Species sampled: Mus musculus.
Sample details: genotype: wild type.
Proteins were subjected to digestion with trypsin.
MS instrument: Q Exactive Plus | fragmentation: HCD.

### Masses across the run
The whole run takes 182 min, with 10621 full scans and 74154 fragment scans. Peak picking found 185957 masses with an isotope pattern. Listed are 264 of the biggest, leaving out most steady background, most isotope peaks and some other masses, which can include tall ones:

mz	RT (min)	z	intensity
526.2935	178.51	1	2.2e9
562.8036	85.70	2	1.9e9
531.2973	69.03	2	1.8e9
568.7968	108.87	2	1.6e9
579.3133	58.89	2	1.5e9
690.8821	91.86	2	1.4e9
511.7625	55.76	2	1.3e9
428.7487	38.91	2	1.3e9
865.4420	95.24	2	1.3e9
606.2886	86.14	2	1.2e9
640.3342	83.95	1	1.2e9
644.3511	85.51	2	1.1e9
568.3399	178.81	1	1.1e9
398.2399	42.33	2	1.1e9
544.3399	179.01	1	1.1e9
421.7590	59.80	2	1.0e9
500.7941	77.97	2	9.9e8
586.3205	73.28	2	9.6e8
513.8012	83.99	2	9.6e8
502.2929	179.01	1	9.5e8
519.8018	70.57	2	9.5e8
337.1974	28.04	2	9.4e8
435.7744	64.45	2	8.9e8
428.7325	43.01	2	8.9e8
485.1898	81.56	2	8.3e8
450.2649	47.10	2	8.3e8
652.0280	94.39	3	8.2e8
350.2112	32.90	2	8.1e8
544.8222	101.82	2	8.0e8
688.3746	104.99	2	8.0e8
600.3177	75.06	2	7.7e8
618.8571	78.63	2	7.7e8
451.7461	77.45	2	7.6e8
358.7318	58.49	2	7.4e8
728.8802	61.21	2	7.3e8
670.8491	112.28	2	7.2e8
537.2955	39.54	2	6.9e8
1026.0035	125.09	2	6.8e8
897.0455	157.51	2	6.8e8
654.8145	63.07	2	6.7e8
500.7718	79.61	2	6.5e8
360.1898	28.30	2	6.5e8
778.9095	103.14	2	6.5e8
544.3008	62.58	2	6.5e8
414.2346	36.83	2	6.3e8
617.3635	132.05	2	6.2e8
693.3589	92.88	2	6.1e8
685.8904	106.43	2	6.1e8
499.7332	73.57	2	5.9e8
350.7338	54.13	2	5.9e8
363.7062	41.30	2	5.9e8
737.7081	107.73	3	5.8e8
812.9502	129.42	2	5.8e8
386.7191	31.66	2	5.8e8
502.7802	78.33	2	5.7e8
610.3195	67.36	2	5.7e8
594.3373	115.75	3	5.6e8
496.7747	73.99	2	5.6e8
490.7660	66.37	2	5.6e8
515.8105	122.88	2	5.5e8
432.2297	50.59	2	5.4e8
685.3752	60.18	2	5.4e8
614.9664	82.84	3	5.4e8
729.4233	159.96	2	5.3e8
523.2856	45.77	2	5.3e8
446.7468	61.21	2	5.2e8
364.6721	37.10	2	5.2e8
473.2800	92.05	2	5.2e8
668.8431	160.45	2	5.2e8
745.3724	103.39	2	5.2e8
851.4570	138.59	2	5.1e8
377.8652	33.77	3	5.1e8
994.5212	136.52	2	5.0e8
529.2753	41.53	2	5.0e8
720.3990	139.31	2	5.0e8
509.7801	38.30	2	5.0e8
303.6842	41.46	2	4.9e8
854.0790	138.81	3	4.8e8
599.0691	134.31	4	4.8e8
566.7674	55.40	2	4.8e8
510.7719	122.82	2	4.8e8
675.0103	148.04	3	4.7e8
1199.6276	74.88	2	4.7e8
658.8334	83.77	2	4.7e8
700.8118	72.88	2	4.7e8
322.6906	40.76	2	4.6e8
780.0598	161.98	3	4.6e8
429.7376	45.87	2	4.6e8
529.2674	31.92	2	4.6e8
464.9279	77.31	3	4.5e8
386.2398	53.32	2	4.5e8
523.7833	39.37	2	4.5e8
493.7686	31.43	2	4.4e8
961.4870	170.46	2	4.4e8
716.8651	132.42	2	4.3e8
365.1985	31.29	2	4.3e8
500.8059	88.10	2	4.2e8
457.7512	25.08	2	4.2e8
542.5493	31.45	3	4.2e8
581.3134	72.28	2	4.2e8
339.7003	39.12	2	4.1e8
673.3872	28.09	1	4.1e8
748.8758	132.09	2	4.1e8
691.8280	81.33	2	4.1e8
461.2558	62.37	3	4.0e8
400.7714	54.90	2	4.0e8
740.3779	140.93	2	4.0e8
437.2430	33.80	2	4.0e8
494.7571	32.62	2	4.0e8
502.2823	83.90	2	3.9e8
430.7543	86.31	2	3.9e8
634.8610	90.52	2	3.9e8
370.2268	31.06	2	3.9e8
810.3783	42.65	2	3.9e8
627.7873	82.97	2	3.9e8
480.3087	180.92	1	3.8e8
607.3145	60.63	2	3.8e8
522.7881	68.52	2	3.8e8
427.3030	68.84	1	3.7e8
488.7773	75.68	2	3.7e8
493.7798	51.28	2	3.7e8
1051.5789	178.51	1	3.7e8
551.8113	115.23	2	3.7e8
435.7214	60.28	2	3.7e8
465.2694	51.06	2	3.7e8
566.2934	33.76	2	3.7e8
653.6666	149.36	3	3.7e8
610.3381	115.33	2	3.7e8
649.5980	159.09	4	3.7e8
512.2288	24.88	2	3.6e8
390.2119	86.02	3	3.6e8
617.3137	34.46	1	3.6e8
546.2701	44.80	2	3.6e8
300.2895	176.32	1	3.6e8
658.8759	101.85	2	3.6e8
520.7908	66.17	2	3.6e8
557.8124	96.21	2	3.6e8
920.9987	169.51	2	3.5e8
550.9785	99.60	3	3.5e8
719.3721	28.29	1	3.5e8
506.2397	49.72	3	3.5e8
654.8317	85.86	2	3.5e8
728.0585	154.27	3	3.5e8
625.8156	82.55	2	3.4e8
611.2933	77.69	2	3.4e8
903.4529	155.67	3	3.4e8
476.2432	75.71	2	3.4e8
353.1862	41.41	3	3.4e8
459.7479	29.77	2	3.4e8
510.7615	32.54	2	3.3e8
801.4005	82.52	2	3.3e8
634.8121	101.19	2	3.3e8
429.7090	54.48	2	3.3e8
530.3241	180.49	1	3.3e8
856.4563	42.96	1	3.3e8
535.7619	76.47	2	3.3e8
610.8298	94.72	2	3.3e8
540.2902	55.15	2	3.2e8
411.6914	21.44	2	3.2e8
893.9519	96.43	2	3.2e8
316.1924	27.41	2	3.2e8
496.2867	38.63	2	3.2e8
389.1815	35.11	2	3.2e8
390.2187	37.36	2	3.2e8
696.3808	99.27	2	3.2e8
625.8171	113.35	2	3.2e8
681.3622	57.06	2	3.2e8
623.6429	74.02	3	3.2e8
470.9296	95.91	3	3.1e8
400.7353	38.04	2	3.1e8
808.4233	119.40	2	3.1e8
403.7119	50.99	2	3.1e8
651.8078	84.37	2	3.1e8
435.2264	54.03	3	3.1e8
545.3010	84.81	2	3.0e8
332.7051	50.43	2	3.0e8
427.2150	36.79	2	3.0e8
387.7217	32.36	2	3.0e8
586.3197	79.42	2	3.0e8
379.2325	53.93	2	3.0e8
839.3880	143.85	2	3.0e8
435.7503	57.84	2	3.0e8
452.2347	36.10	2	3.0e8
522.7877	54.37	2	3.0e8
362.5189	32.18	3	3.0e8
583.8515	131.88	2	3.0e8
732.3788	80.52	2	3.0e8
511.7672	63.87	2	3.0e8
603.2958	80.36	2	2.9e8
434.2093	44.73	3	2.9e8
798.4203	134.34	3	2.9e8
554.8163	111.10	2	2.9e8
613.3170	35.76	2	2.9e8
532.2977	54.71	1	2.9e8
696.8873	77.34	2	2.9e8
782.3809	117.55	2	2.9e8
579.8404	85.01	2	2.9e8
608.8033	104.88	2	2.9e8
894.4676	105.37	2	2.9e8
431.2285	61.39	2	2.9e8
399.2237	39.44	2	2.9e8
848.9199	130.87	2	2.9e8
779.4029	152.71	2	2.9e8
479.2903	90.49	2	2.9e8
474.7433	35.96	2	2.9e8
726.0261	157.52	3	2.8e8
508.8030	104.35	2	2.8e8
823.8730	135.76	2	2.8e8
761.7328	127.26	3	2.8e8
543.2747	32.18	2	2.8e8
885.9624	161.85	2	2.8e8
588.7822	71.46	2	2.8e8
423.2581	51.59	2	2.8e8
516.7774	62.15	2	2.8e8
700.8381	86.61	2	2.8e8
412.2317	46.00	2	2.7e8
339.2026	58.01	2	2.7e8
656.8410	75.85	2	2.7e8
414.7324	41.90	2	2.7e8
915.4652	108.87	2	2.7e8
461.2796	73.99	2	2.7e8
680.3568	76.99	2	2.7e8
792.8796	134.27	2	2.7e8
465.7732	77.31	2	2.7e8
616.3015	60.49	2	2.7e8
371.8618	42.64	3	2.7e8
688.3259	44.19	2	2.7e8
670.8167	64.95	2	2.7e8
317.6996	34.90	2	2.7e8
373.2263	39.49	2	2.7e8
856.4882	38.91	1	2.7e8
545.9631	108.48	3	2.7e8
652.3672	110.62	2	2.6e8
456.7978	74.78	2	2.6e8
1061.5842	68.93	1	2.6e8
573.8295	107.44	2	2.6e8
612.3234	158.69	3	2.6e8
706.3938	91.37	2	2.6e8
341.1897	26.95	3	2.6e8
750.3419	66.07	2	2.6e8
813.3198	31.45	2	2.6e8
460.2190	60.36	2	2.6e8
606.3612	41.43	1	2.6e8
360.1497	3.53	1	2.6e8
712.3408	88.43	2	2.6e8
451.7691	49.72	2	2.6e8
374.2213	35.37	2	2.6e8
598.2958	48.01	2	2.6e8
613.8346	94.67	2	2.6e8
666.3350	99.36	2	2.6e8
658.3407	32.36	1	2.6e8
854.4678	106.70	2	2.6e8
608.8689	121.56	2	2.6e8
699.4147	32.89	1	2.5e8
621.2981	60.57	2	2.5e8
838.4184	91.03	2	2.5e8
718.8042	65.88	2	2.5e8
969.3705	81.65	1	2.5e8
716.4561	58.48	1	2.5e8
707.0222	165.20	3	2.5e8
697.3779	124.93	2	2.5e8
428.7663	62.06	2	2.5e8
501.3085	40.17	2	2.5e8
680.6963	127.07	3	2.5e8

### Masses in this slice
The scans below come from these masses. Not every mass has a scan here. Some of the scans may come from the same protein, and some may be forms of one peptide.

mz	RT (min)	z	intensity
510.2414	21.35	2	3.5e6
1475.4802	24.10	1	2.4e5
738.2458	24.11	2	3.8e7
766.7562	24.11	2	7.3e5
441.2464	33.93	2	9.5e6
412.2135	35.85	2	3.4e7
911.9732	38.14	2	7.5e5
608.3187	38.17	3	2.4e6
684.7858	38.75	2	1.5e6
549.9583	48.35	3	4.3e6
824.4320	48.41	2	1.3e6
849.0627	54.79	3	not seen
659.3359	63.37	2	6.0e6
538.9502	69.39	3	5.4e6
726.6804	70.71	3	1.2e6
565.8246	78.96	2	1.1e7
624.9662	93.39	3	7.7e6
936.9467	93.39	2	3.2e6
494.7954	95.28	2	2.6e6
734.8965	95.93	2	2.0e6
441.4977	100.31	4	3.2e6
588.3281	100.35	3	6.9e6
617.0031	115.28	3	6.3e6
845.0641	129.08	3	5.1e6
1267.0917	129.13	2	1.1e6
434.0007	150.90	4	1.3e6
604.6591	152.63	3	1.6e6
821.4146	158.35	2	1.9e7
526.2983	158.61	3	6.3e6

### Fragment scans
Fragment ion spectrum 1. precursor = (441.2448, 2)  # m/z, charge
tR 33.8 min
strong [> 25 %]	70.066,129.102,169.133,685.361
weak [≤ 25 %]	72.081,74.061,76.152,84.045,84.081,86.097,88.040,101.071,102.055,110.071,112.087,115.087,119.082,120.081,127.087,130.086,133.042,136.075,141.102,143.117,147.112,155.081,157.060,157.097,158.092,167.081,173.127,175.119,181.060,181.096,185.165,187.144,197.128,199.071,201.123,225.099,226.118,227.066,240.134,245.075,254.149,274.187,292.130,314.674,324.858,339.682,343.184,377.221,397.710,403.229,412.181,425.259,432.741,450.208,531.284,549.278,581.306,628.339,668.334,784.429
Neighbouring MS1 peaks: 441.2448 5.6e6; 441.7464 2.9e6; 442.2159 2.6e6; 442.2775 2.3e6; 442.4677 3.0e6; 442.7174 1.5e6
Best candidate: PVGPQEVR (prob. 0.99)
Protein: Quinone oxidoreductase-like protein 2 (Cryzl2, Q3UNZ8)
Peak identities:
  70.066 P immonium
  72.081 V immonium
  84.045 E-H2O immonium
  101.071 Q immonium
  102.055 E immonium
  112.087 R-NH3 immonium
  127.087 internal GP-CO
  129.102 internal VG-CO
  155.081 internal GP
  157.097 internal VG
  158.092 y1-NH3
  169.133 a2
  175.119 y1
  197.128 b2
  226.118 internal PQ
  254.149 b3
  274.187 y2
  314.674 y5++
  343.184 y6++
  403.229 y3
  412.181 internal GPQE
  531.284 y4
  628.339 y5
  668.334 y6-NH3
  685.361 y6
  784.429 y7

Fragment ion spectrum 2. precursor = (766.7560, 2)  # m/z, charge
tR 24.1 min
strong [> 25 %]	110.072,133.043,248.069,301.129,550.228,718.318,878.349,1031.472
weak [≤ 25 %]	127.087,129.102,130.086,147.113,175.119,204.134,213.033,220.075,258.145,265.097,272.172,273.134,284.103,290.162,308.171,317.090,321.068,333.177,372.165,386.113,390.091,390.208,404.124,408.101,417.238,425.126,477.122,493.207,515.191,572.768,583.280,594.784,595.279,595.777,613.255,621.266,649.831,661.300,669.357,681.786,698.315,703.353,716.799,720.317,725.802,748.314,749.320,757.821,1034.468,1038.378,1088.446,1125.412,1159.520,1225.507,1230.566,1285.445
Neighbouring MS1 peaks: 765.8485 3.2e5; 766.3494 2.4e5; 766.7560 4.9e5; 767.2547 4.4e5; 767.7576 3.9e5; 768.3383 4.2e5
Best candidate: SC(cam)C(cam)SC(cam)C(cam)PAGC(cam)E(cam)K (prob. 0.70)
Protein: Metallothionein-3 (Mt3, P28184), if the peptide is right
Peak identities:
  129.102 y1-H2O
  130.086 y1-NH3
  133.043 C(cam) immonium
  147.113 y1
  220.075 a2
  248.069 b2
  333.177 y2
  386.113 internal GC(cam)E(cam)-H2O
  390.091 b3-H2O
  404.124 internal GC(cam)E(cam)
  408.101 b3
  477.122 b4-H2O
  493.207 y3
  550.228 y4
  621.266 y5
  718.318 y6
  878.349 y7
  1038.378 y8
  1125.412 y9
  1285.445 y10

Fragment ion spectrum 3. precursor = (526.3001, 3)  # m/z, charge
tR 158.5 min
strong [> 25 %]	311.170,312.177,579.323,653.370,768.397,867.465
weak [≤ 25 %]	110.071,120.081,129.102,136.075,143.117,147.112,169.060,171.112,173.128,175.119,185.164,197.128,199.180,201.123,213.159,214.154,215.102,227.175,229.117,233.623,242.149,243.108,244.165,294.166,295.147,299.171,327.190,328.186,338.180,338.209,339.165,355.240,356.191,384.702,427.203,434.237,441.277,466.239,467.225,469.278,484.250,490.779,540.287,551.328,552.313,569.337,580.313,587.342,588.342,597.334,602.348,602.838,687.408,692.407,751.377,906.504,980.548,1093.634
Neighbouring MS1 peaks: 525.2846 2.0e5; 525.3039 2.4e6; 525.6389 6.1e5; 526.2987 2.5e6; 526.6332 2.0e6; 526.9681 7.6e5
Best candidate: QGGIQLLVDLLDHR (prob. 0.99)
Protein: Catenin delta-2 (Ctnnd2, O35927)
Peak identities:
  110.071 H immonium
  143.117 internal GI-CO
  169.060 b2-NH3
  171.112 internal GI
  175.119 y1
  185.164 internal LV-CO
  199.180 internal LL-CO
  201.123 internal DL-CO
  213.159 internal LV
  214.154 internal IQ-CO
  215.102 internal VD
  227.175 internal LL
  229.117 internal DL
  242.149 internal IQ
  243.108 b3
  294.166 y2-H2O
  295.147 y2-NH3
  299.171 internal GIQ
  312.177 y2
  327.190 y5++
  328.186 internal LVD
  338.180 b4-H2O
  339.165 b4-NH3
  356.191 b4
  384.702 y6++
  427.203 y3
  434.237 y7++
  466.239 b5-H2O
  467.225 b5-NH3
  484.250 b5
  490.779 y8++
  540.287 y4
  569.337 a6
  579.323 b6-H2O
  597.334 b6
  602.348 y10-H2O++
  602.838 y10-NH3++
  653.370 y5
  692.407 b7-H2O
  751.377 y6-NH3
  768.397 y6
  867.465 y7
  906.504 b9-H2O
  980.548 y8
  1093.634 y9

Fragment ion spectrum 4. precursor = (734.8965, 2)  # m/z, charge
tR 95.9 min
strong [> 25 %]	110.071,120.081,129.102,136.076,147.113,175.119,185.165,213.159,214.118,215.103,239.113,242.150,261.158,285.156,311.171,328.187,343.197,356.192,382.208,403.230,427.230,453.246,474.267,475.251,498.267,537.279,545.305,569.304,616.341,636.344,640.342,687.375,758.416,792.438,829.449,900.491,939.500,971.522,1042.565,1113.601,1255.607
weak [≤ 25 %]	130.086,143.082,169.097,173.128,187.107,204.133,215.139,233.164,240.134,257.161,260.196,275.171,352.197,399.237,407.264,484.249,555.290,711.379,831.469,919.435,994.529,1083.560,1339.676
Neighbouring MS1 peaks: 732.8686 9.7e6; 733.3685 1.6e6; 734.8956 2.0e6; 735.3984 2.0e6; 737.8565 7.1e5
Best candidate: AAAAAAAAAAAAAAAGAAGK (prob. 0.99)
Protein: Solute carrier family 12 member 2 (Slc12a2, P55012)
Peak identities:
  129.102 y1-H2O
  130.086 y1-NH3
  143.082 b2
  147.113 y1
  187.107 y2-NH3
  204.133 y2
  214.118 b3
  257.161 y3-H2O
  275.171 y3
  285.156 b4
  356.192 b5
  399.237 a6
  403.230 y5
  427.230 b6
  474.267 y6
  498.267 b7
  545.305 y7
  569.304 b8
  616.341 y8
  640.342 b9
  687.375 y9
  711.379 b10
  758.416 y10
  829.449 y11
  900.491 y12
  971.522 y13
  1042.565 y14
  1113.601 y15

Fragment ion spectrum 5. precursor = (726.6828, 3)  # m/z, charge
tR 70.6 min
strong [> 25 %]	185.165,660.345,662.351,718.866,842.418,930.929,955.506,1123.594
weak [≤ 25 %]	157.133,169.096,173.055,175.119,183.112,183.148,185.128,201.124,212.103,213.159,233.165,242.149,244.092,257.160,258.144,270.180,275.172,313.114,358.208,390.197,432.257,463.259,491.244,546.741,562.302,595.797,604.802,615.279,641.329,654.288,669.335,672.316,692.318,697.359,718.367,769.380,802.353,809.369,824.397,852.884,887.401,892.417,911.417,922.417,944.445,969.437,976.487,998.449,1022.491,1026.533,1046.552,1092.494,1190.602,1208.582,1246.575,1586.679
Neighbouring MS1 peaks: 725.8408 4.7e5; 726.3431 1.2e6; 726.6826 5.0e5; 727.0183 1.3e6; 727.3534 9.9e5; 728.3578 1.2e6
Best candidate: VIGVSSFH(cam)AMAEQC(cam)ITDQK (prob. 0.35)
Protein: Quinone oxidoreductase-like protein 2 (Cryzl2, Q3UNZ8), if the peptide is right
Peak identities:
  185.165 a2
  213.159 b2
  257.160 y2-H2O
  258.144 y2-NH3
  270.180 b3
  275.172 y2
  390.197 y3
  491.244 y4
  892.417 y7
  1092.494 y9

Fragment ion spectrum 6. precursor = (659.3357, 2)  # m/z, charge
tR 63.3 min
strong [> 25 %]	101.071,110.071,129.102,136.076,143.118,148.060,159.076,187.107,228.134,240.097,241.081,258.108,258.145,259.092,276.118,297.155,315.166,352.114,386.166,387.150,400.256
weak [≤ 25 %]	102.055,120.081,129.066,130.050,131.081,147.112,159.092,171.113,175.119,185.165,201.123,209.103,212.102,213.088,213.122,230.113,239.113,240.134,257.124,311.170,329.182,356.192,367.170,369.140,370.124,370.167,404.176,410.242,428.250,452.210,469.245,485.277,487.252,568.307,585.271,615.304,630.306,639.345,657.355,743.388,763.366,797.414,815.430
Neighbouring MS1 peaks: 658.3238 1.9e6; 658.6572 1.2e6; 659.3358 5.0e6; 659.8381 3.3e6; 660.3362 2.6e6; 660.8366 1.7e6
Best candidate: HAIC(cam)EIAVNYK (prob. 0.60)
Protein: Spectrin beta chain (Sptb, Q3UGX2), if the peptide is right
Peak identities:
  102.055 E immonium
  110.071 H immonium
  129.102 y1-H2O
  136.076 Y immonium
  147.112 y1
  209.103 b2

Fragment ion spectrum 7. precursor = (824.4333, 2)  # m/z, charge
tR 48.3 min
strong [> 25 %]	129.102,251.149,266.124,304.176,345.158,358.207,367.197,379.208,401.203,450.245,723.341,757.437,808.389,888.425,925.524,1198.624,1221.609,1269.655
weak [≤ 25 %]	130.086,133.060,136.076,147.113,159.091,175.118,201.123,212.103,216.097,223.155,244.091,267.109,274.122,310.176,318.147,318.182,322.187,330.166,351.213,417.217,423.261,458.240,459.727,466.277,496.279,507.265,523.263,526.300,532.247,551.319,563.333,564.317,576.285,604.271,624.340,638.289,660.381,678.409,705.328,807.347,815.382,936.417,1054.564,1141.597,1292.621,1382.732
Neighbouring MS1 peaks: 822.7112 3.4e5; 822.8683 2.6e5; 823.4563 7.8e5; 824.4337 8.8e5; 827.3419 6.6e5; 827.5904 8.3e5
Best candidate: AGHLAGSEPAPPPPPPR (prob. 0.99)
Protein: Catenin delta-2 (Ctnnd2, O35927)
Peak identities:
  175.118 y1
  216.097 internal AGS
  266.124 b3
  322.187 internal HLA
  351.213 y3-H2O
  379.208 b4
  450.245 b5
  466.277 y4
  507.265 b6
  563.333 y5
  576.285 b7-H2O
  660.381 y6
  705.328 b8-H2O
  723.341 b8
  757.437 y7
  925.524 y9
  1054.564 y10
  1141.597 y11
  1198.624 y12
  1269.655 y13
  1382.732 y14

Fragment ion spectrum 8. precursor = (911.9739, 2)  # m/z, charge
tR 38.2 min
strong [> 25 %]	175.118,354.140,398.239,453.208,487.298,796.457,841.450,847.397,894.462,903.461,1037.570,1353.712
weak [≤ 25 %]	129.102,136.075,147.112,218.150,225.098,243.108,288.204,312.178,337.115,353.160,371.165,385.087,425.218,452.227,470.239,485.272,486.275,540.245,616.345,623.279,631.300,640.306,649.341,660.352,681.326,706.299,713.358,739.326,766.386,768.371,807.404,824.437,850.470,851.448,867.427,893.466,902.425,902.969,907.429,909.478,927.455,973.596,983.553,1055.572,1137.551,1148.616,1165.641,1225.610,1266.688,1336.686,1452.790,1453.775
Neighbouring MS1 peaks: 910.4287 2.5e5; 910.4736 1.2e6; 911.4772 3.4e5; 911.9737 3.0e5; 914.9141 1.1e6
Best candidate: QNQVSTQPVPQEPSRK (prob. 0.99)
Protein: Catenin delta-2 (Ctnnd2, O35927)
Peak identities:
  129.102 y1-H2O
  147.112 y1
  225.098 b2-H2O
  243.108 b2
  353.160 b3-H2O
  354.140 b3-NH3
  371.165 b3
  452.227 b4-H2O
  453.208 b4-NH3
  470.239 b4
  487.298 y4
  540.245 b5-NH3
  616.345 y5
  640.306 b6-H2O
  768.371 b7-H2O
  824.437 y7-NH3
  841.450 y7
  902.969 p-H2O++
  903.461 p-NH3++
  1037.570 y9
  1148.616 y10-NH3
  1165.641 y10
  1266.688 y11
  1336.686 y12-NH3
  1353.712 y12
  1452.790 y13

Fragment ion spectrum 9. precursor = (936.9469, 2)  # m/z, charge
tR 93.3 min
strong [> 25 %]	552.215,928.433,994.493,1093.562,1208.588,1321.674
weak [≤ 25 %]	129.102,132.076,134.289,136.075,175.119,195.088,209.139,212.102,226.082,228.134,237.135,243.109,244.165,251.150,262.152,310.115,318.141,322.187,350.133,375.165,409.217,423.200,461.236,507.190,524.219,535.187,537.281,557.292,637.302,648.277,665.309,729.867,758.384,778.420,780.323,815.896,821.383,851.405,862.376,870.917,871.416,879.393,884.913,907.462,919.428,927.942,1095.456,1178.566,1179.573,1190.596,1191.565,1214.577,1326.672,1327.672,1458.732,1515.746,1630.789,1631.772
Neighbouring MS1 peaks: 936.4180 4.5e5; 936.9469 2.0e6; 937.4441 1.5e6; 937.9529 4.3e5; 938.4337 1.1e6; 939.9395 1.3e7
Best candidate: NQDGHIDVSEIQQSFR (prob. 0.99)
Protein: Mitochondrial adenyl nucleotide antiporter SLC25A23 (Slc25a23, Q6GQS1)
Peak identities:
  175.119 y1
  195.088 internal GH
  226.082 b2-NH3
  243.109 b2
  251.150 internal HI
  310.115 internal DGH
  322.187 y2
  409.217 y3
  423.200 internal DGHI
  524.219 a5
  535.187 b5-NH3
  537.281 y4
  552.215 b5
  637.302 a6
  648.277 b6-NH3
  665.309 b6
  729.867 y12++
  758.384 y13++
  778.420 y6
  780.323 b7
  815.896 y14++
  851.405 a8
  862.376 b8-NH3
  870.917 y15-H2O++
  871.416 y15-NH3++
  879.393 b8
  907.462 y7
  927.942 p-H2O++
  928.433 p-NH3++
  994.493 y8
  1093.562 y9
  1095.456 b10
  1190.596 y10-H2O
  1191.565 y10-NH3
  1208.588 y10
  1321.674 y11
  1458.732 y12
  1515.746 y13
  1630.789 y14

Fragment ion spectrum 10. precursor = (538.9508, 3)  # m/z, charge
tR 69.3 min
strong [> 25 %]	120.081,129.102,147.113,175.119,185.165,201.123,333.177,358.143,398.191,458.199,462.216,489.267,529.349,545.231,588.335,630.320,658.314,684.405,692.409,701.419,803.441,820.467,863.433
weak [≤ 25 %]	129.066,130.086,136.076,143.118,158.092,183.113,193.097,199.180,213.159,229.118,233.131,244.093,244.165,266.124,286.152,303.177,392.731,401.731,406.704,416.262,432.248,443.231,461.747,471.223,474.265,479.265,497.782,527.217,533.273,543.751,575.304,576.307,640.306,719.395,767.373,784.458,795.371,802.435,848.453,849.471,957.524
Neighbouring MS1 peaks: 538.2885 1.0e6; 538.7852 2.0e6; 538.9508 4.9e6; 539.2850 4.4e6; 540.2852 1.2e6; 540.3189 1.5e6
Best candidate: RDADSIHQYLLQR (prob. 0.99)
Protein: Puromycin-sensitive aminopeptidase (Npepps, Q11011)
Peak identities:
  136.076 Y immonium
  158.092 y1-NH3
  175.119 y1
  183.113 internal SI-H2O
  201.123 internal SI
  266.124 internal HQ
  286.152 y2-NH3
  303.177 y2
  398.191 b7++
  416.262 y3
  458.199 b4
  462.216 b8++
  479.265 y7++
  527.217 b5-H2O
  529.349 y4
  533.273 p-NH3+++
  543.751 b9++
  545.231 b5
  630.320 a6
  640.306 b6-H2O
  658.314 b6
  692.409 y5
  795.371 b7
  803.441 y6-NH3
  820.467 y6
  957.524 y7

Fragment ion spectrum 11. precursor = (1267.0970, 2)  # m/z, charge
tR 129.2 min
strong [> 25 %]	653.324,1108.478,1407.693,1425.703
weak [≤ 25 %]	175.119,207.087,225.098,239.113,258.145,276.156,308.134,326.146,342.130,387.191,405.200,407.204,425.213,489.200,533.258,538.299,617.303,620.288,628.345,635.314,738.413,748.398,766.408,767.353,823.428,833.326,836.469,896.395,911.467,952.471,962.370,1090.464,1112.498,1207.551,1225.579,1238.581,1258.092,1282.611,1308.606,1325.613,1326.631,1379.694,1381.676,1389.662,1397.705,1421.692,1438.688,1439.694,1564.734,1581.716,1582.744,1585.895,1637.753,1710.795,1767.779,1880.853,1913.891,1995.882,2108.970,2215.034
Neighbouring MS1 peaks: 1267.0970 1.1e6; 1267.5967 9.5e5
Best candidate: HSTVLDIGEC(cam)LTVPDEFSQEEK (prob. 0.99)
Protein: Mitochondrial adenyl nucleotide antiporter SLC25A23 (Slc25a23, Q6GQS1)
Peak identities:
  207.087 b2-H2O
  225.098 b2
  258.145 y2-H2O
  276.156 y2
  308.134 b3-H2O
  326.146 b3
  342.130 internal PDE
  387.191 y3-H2O
  405.200 y3
  407.204 b4-H2O
  425.213 b4
  489.200 internal PDEF
  533.258 y4
  538.299 b5
  620.288 y5
  635.314 b6-H2O
  653.324 b6
  738.413 a7
  748.398 b7-H2O
  766.408 b7
  767.353 y6
  823.428 b8
  896.395 y7
  952.471 b9
  1090.464 y9-H2O
  1108.478 y9
  1112.498 b10
  1207.551 y10
  1225.579 b11
  1258.092 p-H2O++
  1308.606 y11
  1326.631 b12
  1397.705 a13
  1407.693 b13-H2O
  1421.692 y12
  1425.703 b13
  1581.716 y13
  1767.779 y15
  1880.853 y16
  1913.891 b17
  1995.882 y17
  2108.970 y18

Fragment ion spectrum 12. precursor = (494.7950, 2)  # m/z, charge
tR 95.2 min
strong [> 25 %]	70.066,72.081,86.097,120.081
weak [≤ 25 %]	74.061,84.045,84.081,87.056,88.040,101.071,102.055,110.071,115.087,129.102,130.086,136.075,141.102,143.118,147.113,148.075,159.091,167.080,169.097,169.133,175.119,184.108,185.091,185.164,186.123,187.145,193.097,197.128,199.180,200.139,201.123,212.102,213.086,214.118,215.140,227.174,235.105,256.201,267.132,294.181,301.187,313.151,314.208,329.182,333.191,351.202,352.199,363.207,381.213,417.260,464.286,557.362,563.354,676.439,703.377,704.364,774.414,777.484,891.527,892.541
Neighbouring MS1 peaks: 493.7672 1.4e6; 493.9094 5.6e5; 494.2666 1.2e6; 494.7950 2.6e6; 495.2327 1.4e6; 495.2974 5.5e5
Best candidate: PNTLVLGFK (prob. 0.99)
Protein: Solute carrier family 12 member 2 (Slc12a2, P55012)
Peak identities:
  70.066 P immonium
  72.081 V immonium
  74.061 T immonium
  84.081 K-NH3 immonium
  86.097 L/I immonium
  87.056 N immonium
  120.081 F immonium
  129.102 y1-H2O
  130.086 y1-NH3
  147.113 y1
  184.108 a2
  187.145 internal TL-CO
  197.128 internal TL-H2O
  212.102 b2
  215.140 internal TL
  294.181 y2
  313.151 b3
  314.208 internal TLV
  329.182 internal NTL
  333.191 y3-H2O
  351.202 y3
  464.286 y4
  563.354 y5
  676.439 y6
  777.484 y7
  891.527 y8

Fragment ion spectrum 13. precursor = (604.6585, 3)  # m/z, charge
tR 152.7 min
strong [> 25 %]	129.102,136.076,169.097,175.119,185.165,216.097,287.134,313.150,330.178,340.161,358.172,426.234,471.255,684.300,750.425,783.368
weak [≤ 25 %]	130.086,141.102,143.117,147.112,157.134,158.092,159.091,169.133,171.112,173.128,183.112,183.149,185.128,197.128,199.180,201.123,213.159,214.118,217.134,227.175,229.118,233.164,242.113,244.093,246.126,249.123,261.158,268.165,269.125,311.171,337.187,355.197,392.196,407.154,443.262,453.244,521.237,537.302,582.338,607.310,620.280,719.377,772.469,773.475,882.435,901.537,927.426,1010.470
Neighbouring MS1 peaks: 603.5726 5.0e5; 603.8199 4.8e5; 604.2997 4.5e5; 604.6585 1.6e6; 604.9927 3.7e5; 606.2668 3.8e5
Best candidate: VIPAVSISYVVYENMK (prob. 0.90)
Protein: Mitochondrial adenyl nucleotide antiporter SLC25A23 (Slc25a23, Q6GQS1)
Peak identities:
  129.102 y1-H2O
  130.086 y1-NH3
  136.076 Y immonium
  147.112 y1
  185.165 a2
  213.159 b2
  268.165 internal PAV
  355.197 internal PAVS
  392.196 y3
  407.154 internal YEN
  521.237 y4
  684.300 y5
  783.368 y6
  882.435 y7

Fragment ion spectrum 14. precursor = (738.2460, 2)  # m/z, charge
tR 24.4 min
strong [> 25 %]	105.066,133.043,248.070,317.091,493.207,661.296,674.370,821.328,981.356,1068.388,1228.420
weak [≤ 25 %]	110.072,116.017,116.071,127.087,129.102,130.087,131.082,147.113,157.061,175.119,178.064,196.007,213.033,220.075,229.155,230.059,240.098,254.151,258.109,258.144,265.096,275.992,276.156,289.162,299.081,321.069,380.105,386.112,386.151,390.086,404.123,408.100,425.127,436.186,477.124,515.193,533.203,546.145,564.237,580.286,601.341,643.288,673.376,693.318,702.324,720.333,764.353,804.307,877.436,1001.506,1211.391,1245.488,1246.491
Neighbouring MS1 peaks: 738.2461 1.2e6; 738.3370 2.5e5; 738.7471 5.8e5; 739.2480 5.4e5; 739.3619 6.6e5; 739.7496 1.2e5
Best candidate: SC(cam)C(cam)SC(cam)C(cam)PAGC(cam)EK (prob. 0.99)
Protein: Metallothionein-3 (Mt3, P28184)
Peak identities:
  129.102 y1-H2O
  130.087 y1-NH3
  133.043 C(cam) immonium
  147.113 y1
  220.075 a2
  230.059 b2-H2O
  248.070 b2
  258.144 y2-H2O
  276.156 y2
  321.069 internal C(cam)C(cam)
  380.105 a3
  386.151 internal C(cam)PAG
  390.086 b3-H2O
  408.100 b3
  436.186 y3
  477.124 b4-H2O
  493.207 y4
  515.193 internal PAGC(cam)E
  643.288 y6-H2O
  661.296 y6
  804.307 y7-NH3
  821.328 y7
  981.356 y8
  1068.388 y9
  1211.391 y10-NH3
  1228.420 y10

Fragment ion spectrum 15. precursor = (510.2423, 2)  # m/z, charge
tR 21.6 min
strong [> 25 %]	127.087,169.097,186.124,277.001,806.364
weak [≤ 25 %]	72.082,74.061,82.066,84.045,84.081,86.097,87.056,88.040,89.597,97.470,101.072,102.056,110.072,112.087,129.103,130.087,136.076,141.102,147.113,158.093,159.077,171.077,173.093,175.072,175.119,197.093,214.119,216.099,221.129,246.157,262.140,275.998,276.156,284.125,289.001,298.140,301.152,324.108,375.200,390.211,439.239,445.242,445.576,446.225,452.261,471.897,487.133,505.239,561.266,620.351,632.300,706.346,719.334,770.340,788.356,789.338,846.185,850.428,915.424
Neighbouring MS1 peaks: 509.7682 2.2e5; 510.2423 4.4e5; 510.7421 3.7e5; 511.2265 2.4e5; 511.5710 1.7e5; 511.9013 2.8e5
Best candidate: NVSSAGEEAR (prob. 0.99)
Protein: Catenin delta-2 (Ctnnd2, O35927)
Peak identities:
  72.082 V immonium
  84.045 E-H2O immonium
  87.056 a1
  102.056 E immonium
  112.087 R-NH3 immonium
  158.093 y1-NH3
  159.077 internal SA
  175.072 internal SS
  175.119 y1
  186.124 a2
  197.093 b2-NH3
  214.119 b2
  216.099 internal SAG
  246.157 y2
  284.125 b3-NH3
  301.152 b3
  375.200 y3
  561.266 y5
  632.300 y6
  719.334 y7
  788.356 y8-H2O
  789.338 y8-NH3
  806.364 y8

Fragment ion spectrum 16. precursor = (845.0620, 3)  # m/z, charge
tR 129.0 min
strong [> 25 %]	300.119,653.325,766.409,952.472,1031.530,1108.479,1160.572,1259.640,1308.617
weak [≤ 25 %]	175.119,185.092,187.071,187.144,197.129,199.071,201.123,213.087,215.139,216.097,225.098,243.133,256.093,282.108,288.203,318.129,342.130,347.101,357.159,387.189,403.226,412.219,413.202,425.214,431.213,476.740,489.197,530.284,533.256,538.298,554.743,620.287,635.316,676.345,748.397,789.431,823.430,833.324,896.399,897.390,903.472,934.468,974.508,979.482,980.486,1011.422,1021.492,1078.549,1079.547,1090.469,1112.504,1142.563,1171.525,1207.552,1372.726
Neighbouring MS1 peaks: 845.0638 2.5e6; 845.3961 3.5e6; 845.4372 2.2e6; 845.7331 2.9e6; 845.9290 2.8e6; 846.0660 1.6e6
The same neutral mass as scan 11, in a different charge state and at about the same time. Shared peaks include that scan's b8, b9, b10, y4, y5, y7, y9 and y10.
Best candidate: HSTVLDIGEC(cam)LTVPDEFSQEEK (prob. 0.99)
Protein: Mitochondrial adenyl nucleotide antiporter SLC25A23 (Slc25a23, Q6GQS1)
Peak identities:
  185.092 internal PD-CO
  187.071 internal GE
  187.144 internal LT-CO
  197.129 internal VP
  201.123 internal TV
  213.087 internal PD
  215.139 internal LT
  216.097 internal SQ
  225.098 b2
  342.130 internal PDE
  347.101 internal GEC(cam)
  387.189 y3-H2O
  412.219 b8++
  413.202 internal TVPD
  425.214 b4
  476.740 b9++
  489.197 internal PDEF
  533.256 y4
  538.298 b5
  554.743 y9++
  620.287 y5
  635.316 b6-H2O
  653.325 b6
  748.397 b7-H2O
  766.409 b7
  823.430 b8
  896.399 y7
  934.468 b9-H2O
  952.472 b9
  1011.422 y8
  1090.469 y9-H2O
  1108.479 y9
  1112.504 b10
  1207.552 y10

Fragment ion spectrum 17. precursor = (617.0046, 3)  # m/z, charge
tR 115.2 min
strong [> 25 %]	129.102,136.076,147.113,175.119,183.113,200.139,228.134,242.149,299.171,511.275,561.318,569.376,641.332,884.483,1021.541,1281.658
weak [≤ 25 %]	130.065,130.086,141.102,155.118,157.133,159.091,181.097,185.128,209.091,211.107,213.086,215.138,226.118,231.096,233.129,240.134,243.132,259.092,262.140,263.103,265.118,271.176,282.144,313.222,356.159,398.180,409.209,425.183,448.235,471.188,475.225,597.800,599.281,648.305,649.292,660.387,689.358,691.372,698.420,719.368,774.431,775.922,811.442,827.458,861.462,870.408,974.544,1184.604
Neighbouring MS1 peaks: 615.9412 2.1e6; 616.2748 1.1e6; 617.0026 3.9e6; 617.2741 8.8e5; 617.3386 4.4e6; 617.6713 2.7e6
Best candidate: NLALGVPYHGEEPLALR (prob. 0.99)
Protein: Spectrin beta chain (Sptb, Q3UGX2)
Peak identities:
  136.076 Y immonium
  157.133 internal LA-CO
  175.119 y1
  185.128 internal LA
  200.139 a2
  211.107 b2-NH3
  228.134 b2
  231.096 internal EE-CO
  242.149 internal ALG
  259.092 internal EE
  271.176 a3
  282.144 b3-NH3
  299.171 b3
  398.180 internal PYH
  511.275 y9++
  569.376 y5
  641.332 y11++
  698.420 y6
  775.922 y14++
  811.442 y15++
  827.458 y7
  884.483 y8
  1021.541 y9
  1184.604 y10
  1281.658 y11

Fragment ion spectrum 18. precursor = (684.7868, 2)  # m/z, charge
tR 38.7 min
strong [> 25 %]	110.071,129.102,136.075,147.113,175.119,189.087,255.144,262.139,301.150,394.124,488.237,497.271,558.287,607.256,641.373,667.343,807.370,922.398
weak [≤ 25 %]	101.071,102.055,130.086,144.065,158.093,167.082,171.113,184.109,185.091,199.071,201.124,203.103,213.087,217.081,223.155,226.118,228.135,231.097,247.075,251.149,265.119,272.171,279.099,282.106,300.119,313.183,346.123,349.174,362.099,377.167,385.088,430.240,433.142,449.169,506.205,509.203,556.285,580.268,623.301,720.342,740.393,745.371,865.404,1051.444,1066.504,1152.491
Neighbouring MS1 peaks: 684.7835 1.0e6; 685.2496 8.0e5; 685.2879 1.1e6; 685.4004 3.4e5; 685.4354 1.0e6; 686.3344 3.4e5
Best candidate: DTTEDSITEDDK (prob. 0.99)
Protein: Overexpressed in colon carcinoma 1 protein homolog (P0C913)
Peak identities:
  102.055 E immonium
  129.102 y1-H2O
  130.086 y1-NH3
  147.113 y1
  189.087 a2
  199.071 b2-H2O
  217.081 b2
  262.139 y2
  300.119 b3-H2O
  346.123 internal TED
  377.167 y3
  506.205 y4
  607.256 y5
  720.342 y6
  807.370 y7
  922.398 y8
  1051.444 y9
  1152.491 y10

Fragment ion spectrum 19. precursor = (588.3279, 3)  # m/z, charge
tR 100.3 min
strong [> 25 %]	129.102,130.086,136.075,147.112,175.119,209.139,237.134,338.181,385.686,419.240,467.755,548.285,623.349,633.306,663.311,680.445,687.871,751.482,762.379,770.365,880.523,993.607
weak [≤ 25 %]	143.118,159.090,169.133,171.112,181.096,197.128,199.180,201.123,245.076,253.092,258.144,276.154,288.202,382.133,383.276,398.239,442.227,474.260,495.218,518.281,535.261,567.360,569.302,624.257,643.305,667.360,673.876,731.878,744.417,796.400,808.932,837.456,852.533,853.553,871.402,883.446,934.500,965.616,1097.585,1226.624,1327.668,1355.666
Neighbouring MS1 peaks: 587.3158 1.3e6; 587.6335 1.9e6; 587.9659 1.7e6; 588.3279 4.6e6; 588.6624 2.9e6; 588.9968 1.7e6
Best candidate: LLRPSLAELHDELEK (prob. 0.99)
Protein: Solute carrier family 12 member 2 (Slc12a2, P55012)
Peak identities:
  129.102 y1-H2O
  130.086 y1-NH3
  147.112 y1
  199.180 a2
  201.123 internal SL
  245.076 internal DE
  253.092 internal HD
  258.144 y2-H2O
  276.154 y2
  382.133 internal HDE
  383.276 b3
  385.686 y6++
  442.227 y7++
  495.218 internal ELHD
  518.281 y4
  567.360 b5
  623.349 b11++
  633.306 y5
  680.445 b6
  687.871 b12++
  744.417 b13++
  751.482 b7
  770.365 y6
  808.932 b14++
  852.533 a8
  880.523 b8
  883.446 y7
  965.616 a9
  993.607 b9

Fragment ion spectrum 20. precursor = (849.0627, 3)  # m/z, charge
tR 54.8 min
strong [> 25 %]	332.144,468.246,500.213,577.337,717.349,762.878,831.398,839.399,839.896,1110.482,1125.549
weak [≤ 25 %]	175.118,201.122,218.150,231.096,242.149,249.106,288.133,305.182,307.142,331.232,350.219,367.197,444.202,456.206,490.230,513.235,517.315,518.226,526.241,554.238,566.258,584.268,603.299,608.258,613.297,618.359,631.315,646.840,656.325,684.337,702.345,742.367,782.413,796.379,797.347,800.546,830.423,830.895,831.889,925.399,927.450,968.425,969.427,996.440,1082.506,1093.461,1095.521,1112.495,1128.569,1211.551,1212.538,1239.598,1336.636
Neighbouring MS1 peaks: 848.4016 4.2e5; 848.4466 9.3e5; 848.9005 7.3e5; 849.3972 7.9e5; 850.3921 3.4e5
Best candidate: DLSEGHSAQANPPSGPAGAGNALHC(cam)K selected as M+2 (prob. 0.90)
Protein: Sodium- and chloride-dependent glycine transporter 2 (Slc6a5, Q761V0)
Peak identities:
  201.122 a2
  307.142 y2
  444.202 y3
  717.349 y15++
  742.367 y6
  797.347 b8
  925.399 b9
  927.450 y9
  996.440 b10
  1093.461 b11-NH3
  1095.521 y11
  1110.482 b11
  1239.598 y13
  1336.636 y14

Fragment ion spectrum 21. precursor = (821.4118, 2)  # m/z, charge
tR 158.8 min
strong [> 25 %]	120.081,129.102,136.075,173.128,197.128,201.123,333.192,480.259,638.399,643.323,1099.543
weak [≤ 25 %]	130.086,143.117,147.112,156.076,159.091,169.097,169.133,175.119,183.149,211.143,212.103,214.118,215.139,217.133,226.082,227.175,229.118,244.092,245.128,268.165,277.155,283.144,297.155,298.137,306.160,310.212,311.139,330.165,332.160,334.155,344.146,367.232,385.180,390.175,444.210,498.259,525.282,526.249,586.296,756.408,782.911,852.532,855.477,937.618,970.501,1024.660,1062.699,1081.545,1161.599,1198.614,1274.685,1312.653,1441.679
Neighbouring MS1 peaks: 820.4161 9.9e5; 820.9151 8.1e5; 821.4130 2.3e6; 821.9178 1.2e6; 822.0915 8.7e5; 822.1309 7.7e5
Best candidate: SLENVEDVLYFWK (prob. 0.99)
Protein: Mitochondrial adenyl nucleotide antiporter SLC25A23 (Slc25a23, Q6GQS1)
Peak identities:
  120.081 F immonium
  129.102 y1-H2O
  130.086 y1-NH3
  136.075 Y immonium
  147.112 y1
  159.091 W immonium
  173.128 a2
  201.123 b2
  214.118 internal NV
  226.082 internal EN-H2O
  229.118 internal VE
  244.092 internal EN
  277.155 internal LY
  283.144 internal YF-CO
  306.160 internal FW-CO
  311.139 internal YF
  330.165 b3
  333.192 y2
  334.155 internal FW
  344.146 internal VED
  444.210 b4
  480.259 y3
  526.249 b5-NH3
  643.323 y4
  756.408 y5
  855.477 y6
  970.501 y7
  1099.543 y8
  1198.614 y9
  1312.653 y10

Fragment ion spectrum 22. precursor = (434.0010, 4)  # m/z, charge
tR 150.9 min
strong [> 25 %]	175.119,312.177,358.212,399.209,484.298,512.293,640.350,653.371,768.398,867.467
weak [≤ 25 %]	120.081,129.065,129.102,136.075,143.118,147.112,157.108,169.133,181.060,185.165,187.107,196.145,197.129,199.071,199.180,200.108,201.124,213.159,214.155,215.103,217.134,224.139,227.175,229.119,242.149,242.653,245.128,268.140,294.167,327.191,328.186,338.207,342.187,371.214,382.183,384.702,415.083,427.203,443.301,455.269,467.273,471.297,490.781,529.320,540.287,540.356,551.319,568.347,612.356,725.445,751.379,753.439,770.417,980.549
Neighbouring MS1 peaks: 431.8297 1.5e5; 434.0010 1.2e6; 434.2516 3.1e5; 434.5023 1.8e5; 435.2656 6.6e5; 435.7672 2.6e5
Compared with scan 3, this peptide measures about 156.10 Da heavier. The peaks in common include scan 3's y4, y5, y5++, y6, y6++, y7, y8 and y8++. Shifted by that mass: scan 3's b3 to 399.209 (b4 here), b4 to 512.293 (b5 here), b5 to 640.350 (b6 here), b6 to 753.439 (b7 here).
Best candidate: RQGGIQLLVDLLDHR (prob. 0.99)
Protein: Catenin delta-2 (Ctnnd2, O35927)
Peak identities:
  157.108 y1-H2O
  175.119 y1
  185.165 internal LV-CO
  187.107 internal VD-CO
  199.180 internal LL-CO
  200.108 b4++
  201.124 internal DL-CO
  213.159 internal LV
  214.155 internal IQ-CO
  215.103 internal VD
  227.175 internal LL
  229.119 internal DL
  242.149 internal IQ
  268.140 b2-NH3
  294.167 y2-H2O
  312.177 y2
  327.191 y5++
  328.186 internal LVD
  342.187 b3
  371.214 a4
  382.183 b4-NH3
  384.702 y6++
  399.209 b4
  427.203 y3
  484.298 a5
  490.781 y8++
  512.293 b5
  540.287 y4
  612.356 a6
  640.350 b6
  653.371 y5
  725.445 a7
  753.439 b7
  768.398 y6
  867.467 y7
  980.549 y8

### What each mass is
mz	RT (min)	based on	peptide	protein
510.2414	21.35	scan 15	NVSSAGEEAR	Ctnnd2
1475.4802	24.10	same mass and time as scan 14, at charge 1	SC(cam)C(cam)SC(cam)C(cam)PAGC(cam)EK	Mt3
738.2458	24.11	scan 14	SC(cam)C(cam)SC(cam)C(cam)PAGC(cam)EK	Mt3
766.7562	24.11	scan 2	SC(cam)C(cam)SC(cam)C(cam)PAGC(cam)E(cam)K (uncertain)	Mt3, if the peptide is right
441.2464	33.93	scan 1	PVGPQEVR	Cryzl2
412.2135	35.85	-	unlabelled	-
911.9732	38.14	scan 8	QNQVSTQPVPQEPSRK	Ctnnd2
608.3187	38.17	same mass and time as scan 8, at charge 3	QNQVSTQPVPQEPSRK	Ctnnd2
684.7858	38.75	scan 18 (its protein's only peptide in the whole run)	DTTEDSITEDDK	Overexpressed in colon carcinoma 1 protein homolog (P0C913) (rests on one peptide)
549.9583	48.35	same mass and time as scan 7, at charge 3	AGHLAGSEPAPPPPPPR	Ctnnd2
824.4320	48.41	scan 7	AGHLAGSEPAPPPPPPR	Ctnnd2
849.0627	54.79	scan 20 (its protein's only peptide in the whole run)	DLSEGHSAQANPPSGPAGAGNALHC(cam)K selected as M+2	Slc6a5 (rests on one peptide)
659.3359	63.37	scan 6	HAIC(cam)EIAVNYK (uncertain)	Sptb, if the peptide is right
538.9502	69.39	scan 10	RDADSIHQYLLQR	Npepps
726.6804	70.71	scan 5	VIGVSSFH(cam)AMAEQC(cam)ITDQK (only a guess)	Cryzl2, if the peptide is right
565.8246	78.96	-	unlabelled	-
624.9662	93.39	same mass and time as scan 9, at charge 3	NQDGHIDVSEIQQSFR	Slc25a23
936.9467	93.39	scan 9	NQDGHIDVSEIQQSFR	Slc25a23
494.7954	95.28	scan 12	PNTLVLGFK	Slc12a2
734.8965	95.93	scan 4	AAAAAAAAAAAAAAAGAAGK	Slc12a2
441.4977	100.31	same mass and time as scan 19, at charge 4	LLRPSLAELHDELEK	Slc12a2
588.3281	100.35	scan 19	LLRPSLAELHDELEK	Slc12a2
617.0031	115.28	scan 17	NLALGVPYHGEEPLALR	Sptb
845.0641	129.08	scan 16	HSTVLDIGEC(cam)LTVPDEFSQEEK	Slc25a23
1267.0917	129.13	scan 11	HSTVLDIGEC(cam)LTVPDEFSQEEK	Slc25a23
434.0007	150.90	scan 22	RQGGIQLLVDLLDHR	Ctnnd2
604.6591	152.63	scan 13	VIPAVSISYVVYENMK	Slc25a23
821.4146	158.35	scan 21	SLENVEDVLYFWK	Slc25a23
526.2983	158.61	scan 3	QGGIQLLVDLLDHR	Ctnnd2

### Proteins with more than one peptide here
- Scans 3, 7, 8, 15 and 22: 5 peptides of Catenin delta-2 (Ctnnd2, O35927). These scans cover residues 210-226, 587-601, 718-727 and 1159-1174 of its 1247 residues.
- Scans 4, 12 and 19: 3 peptides of Solute carrier family 12 member 2 (Slc12a2, P55012). These scans cover residues 90-109, 231-245 and 874-882 of its 1205 residues.
- Scans 9, 11, 13, 16 and 21: 4 peptides of Mitochondrial adenyl nucleotide antiporter SLC25A23 (Slc25a23, Q6GQS1). These scans cover residues 91-106, 145-179 and 444-459 of its 467 residues.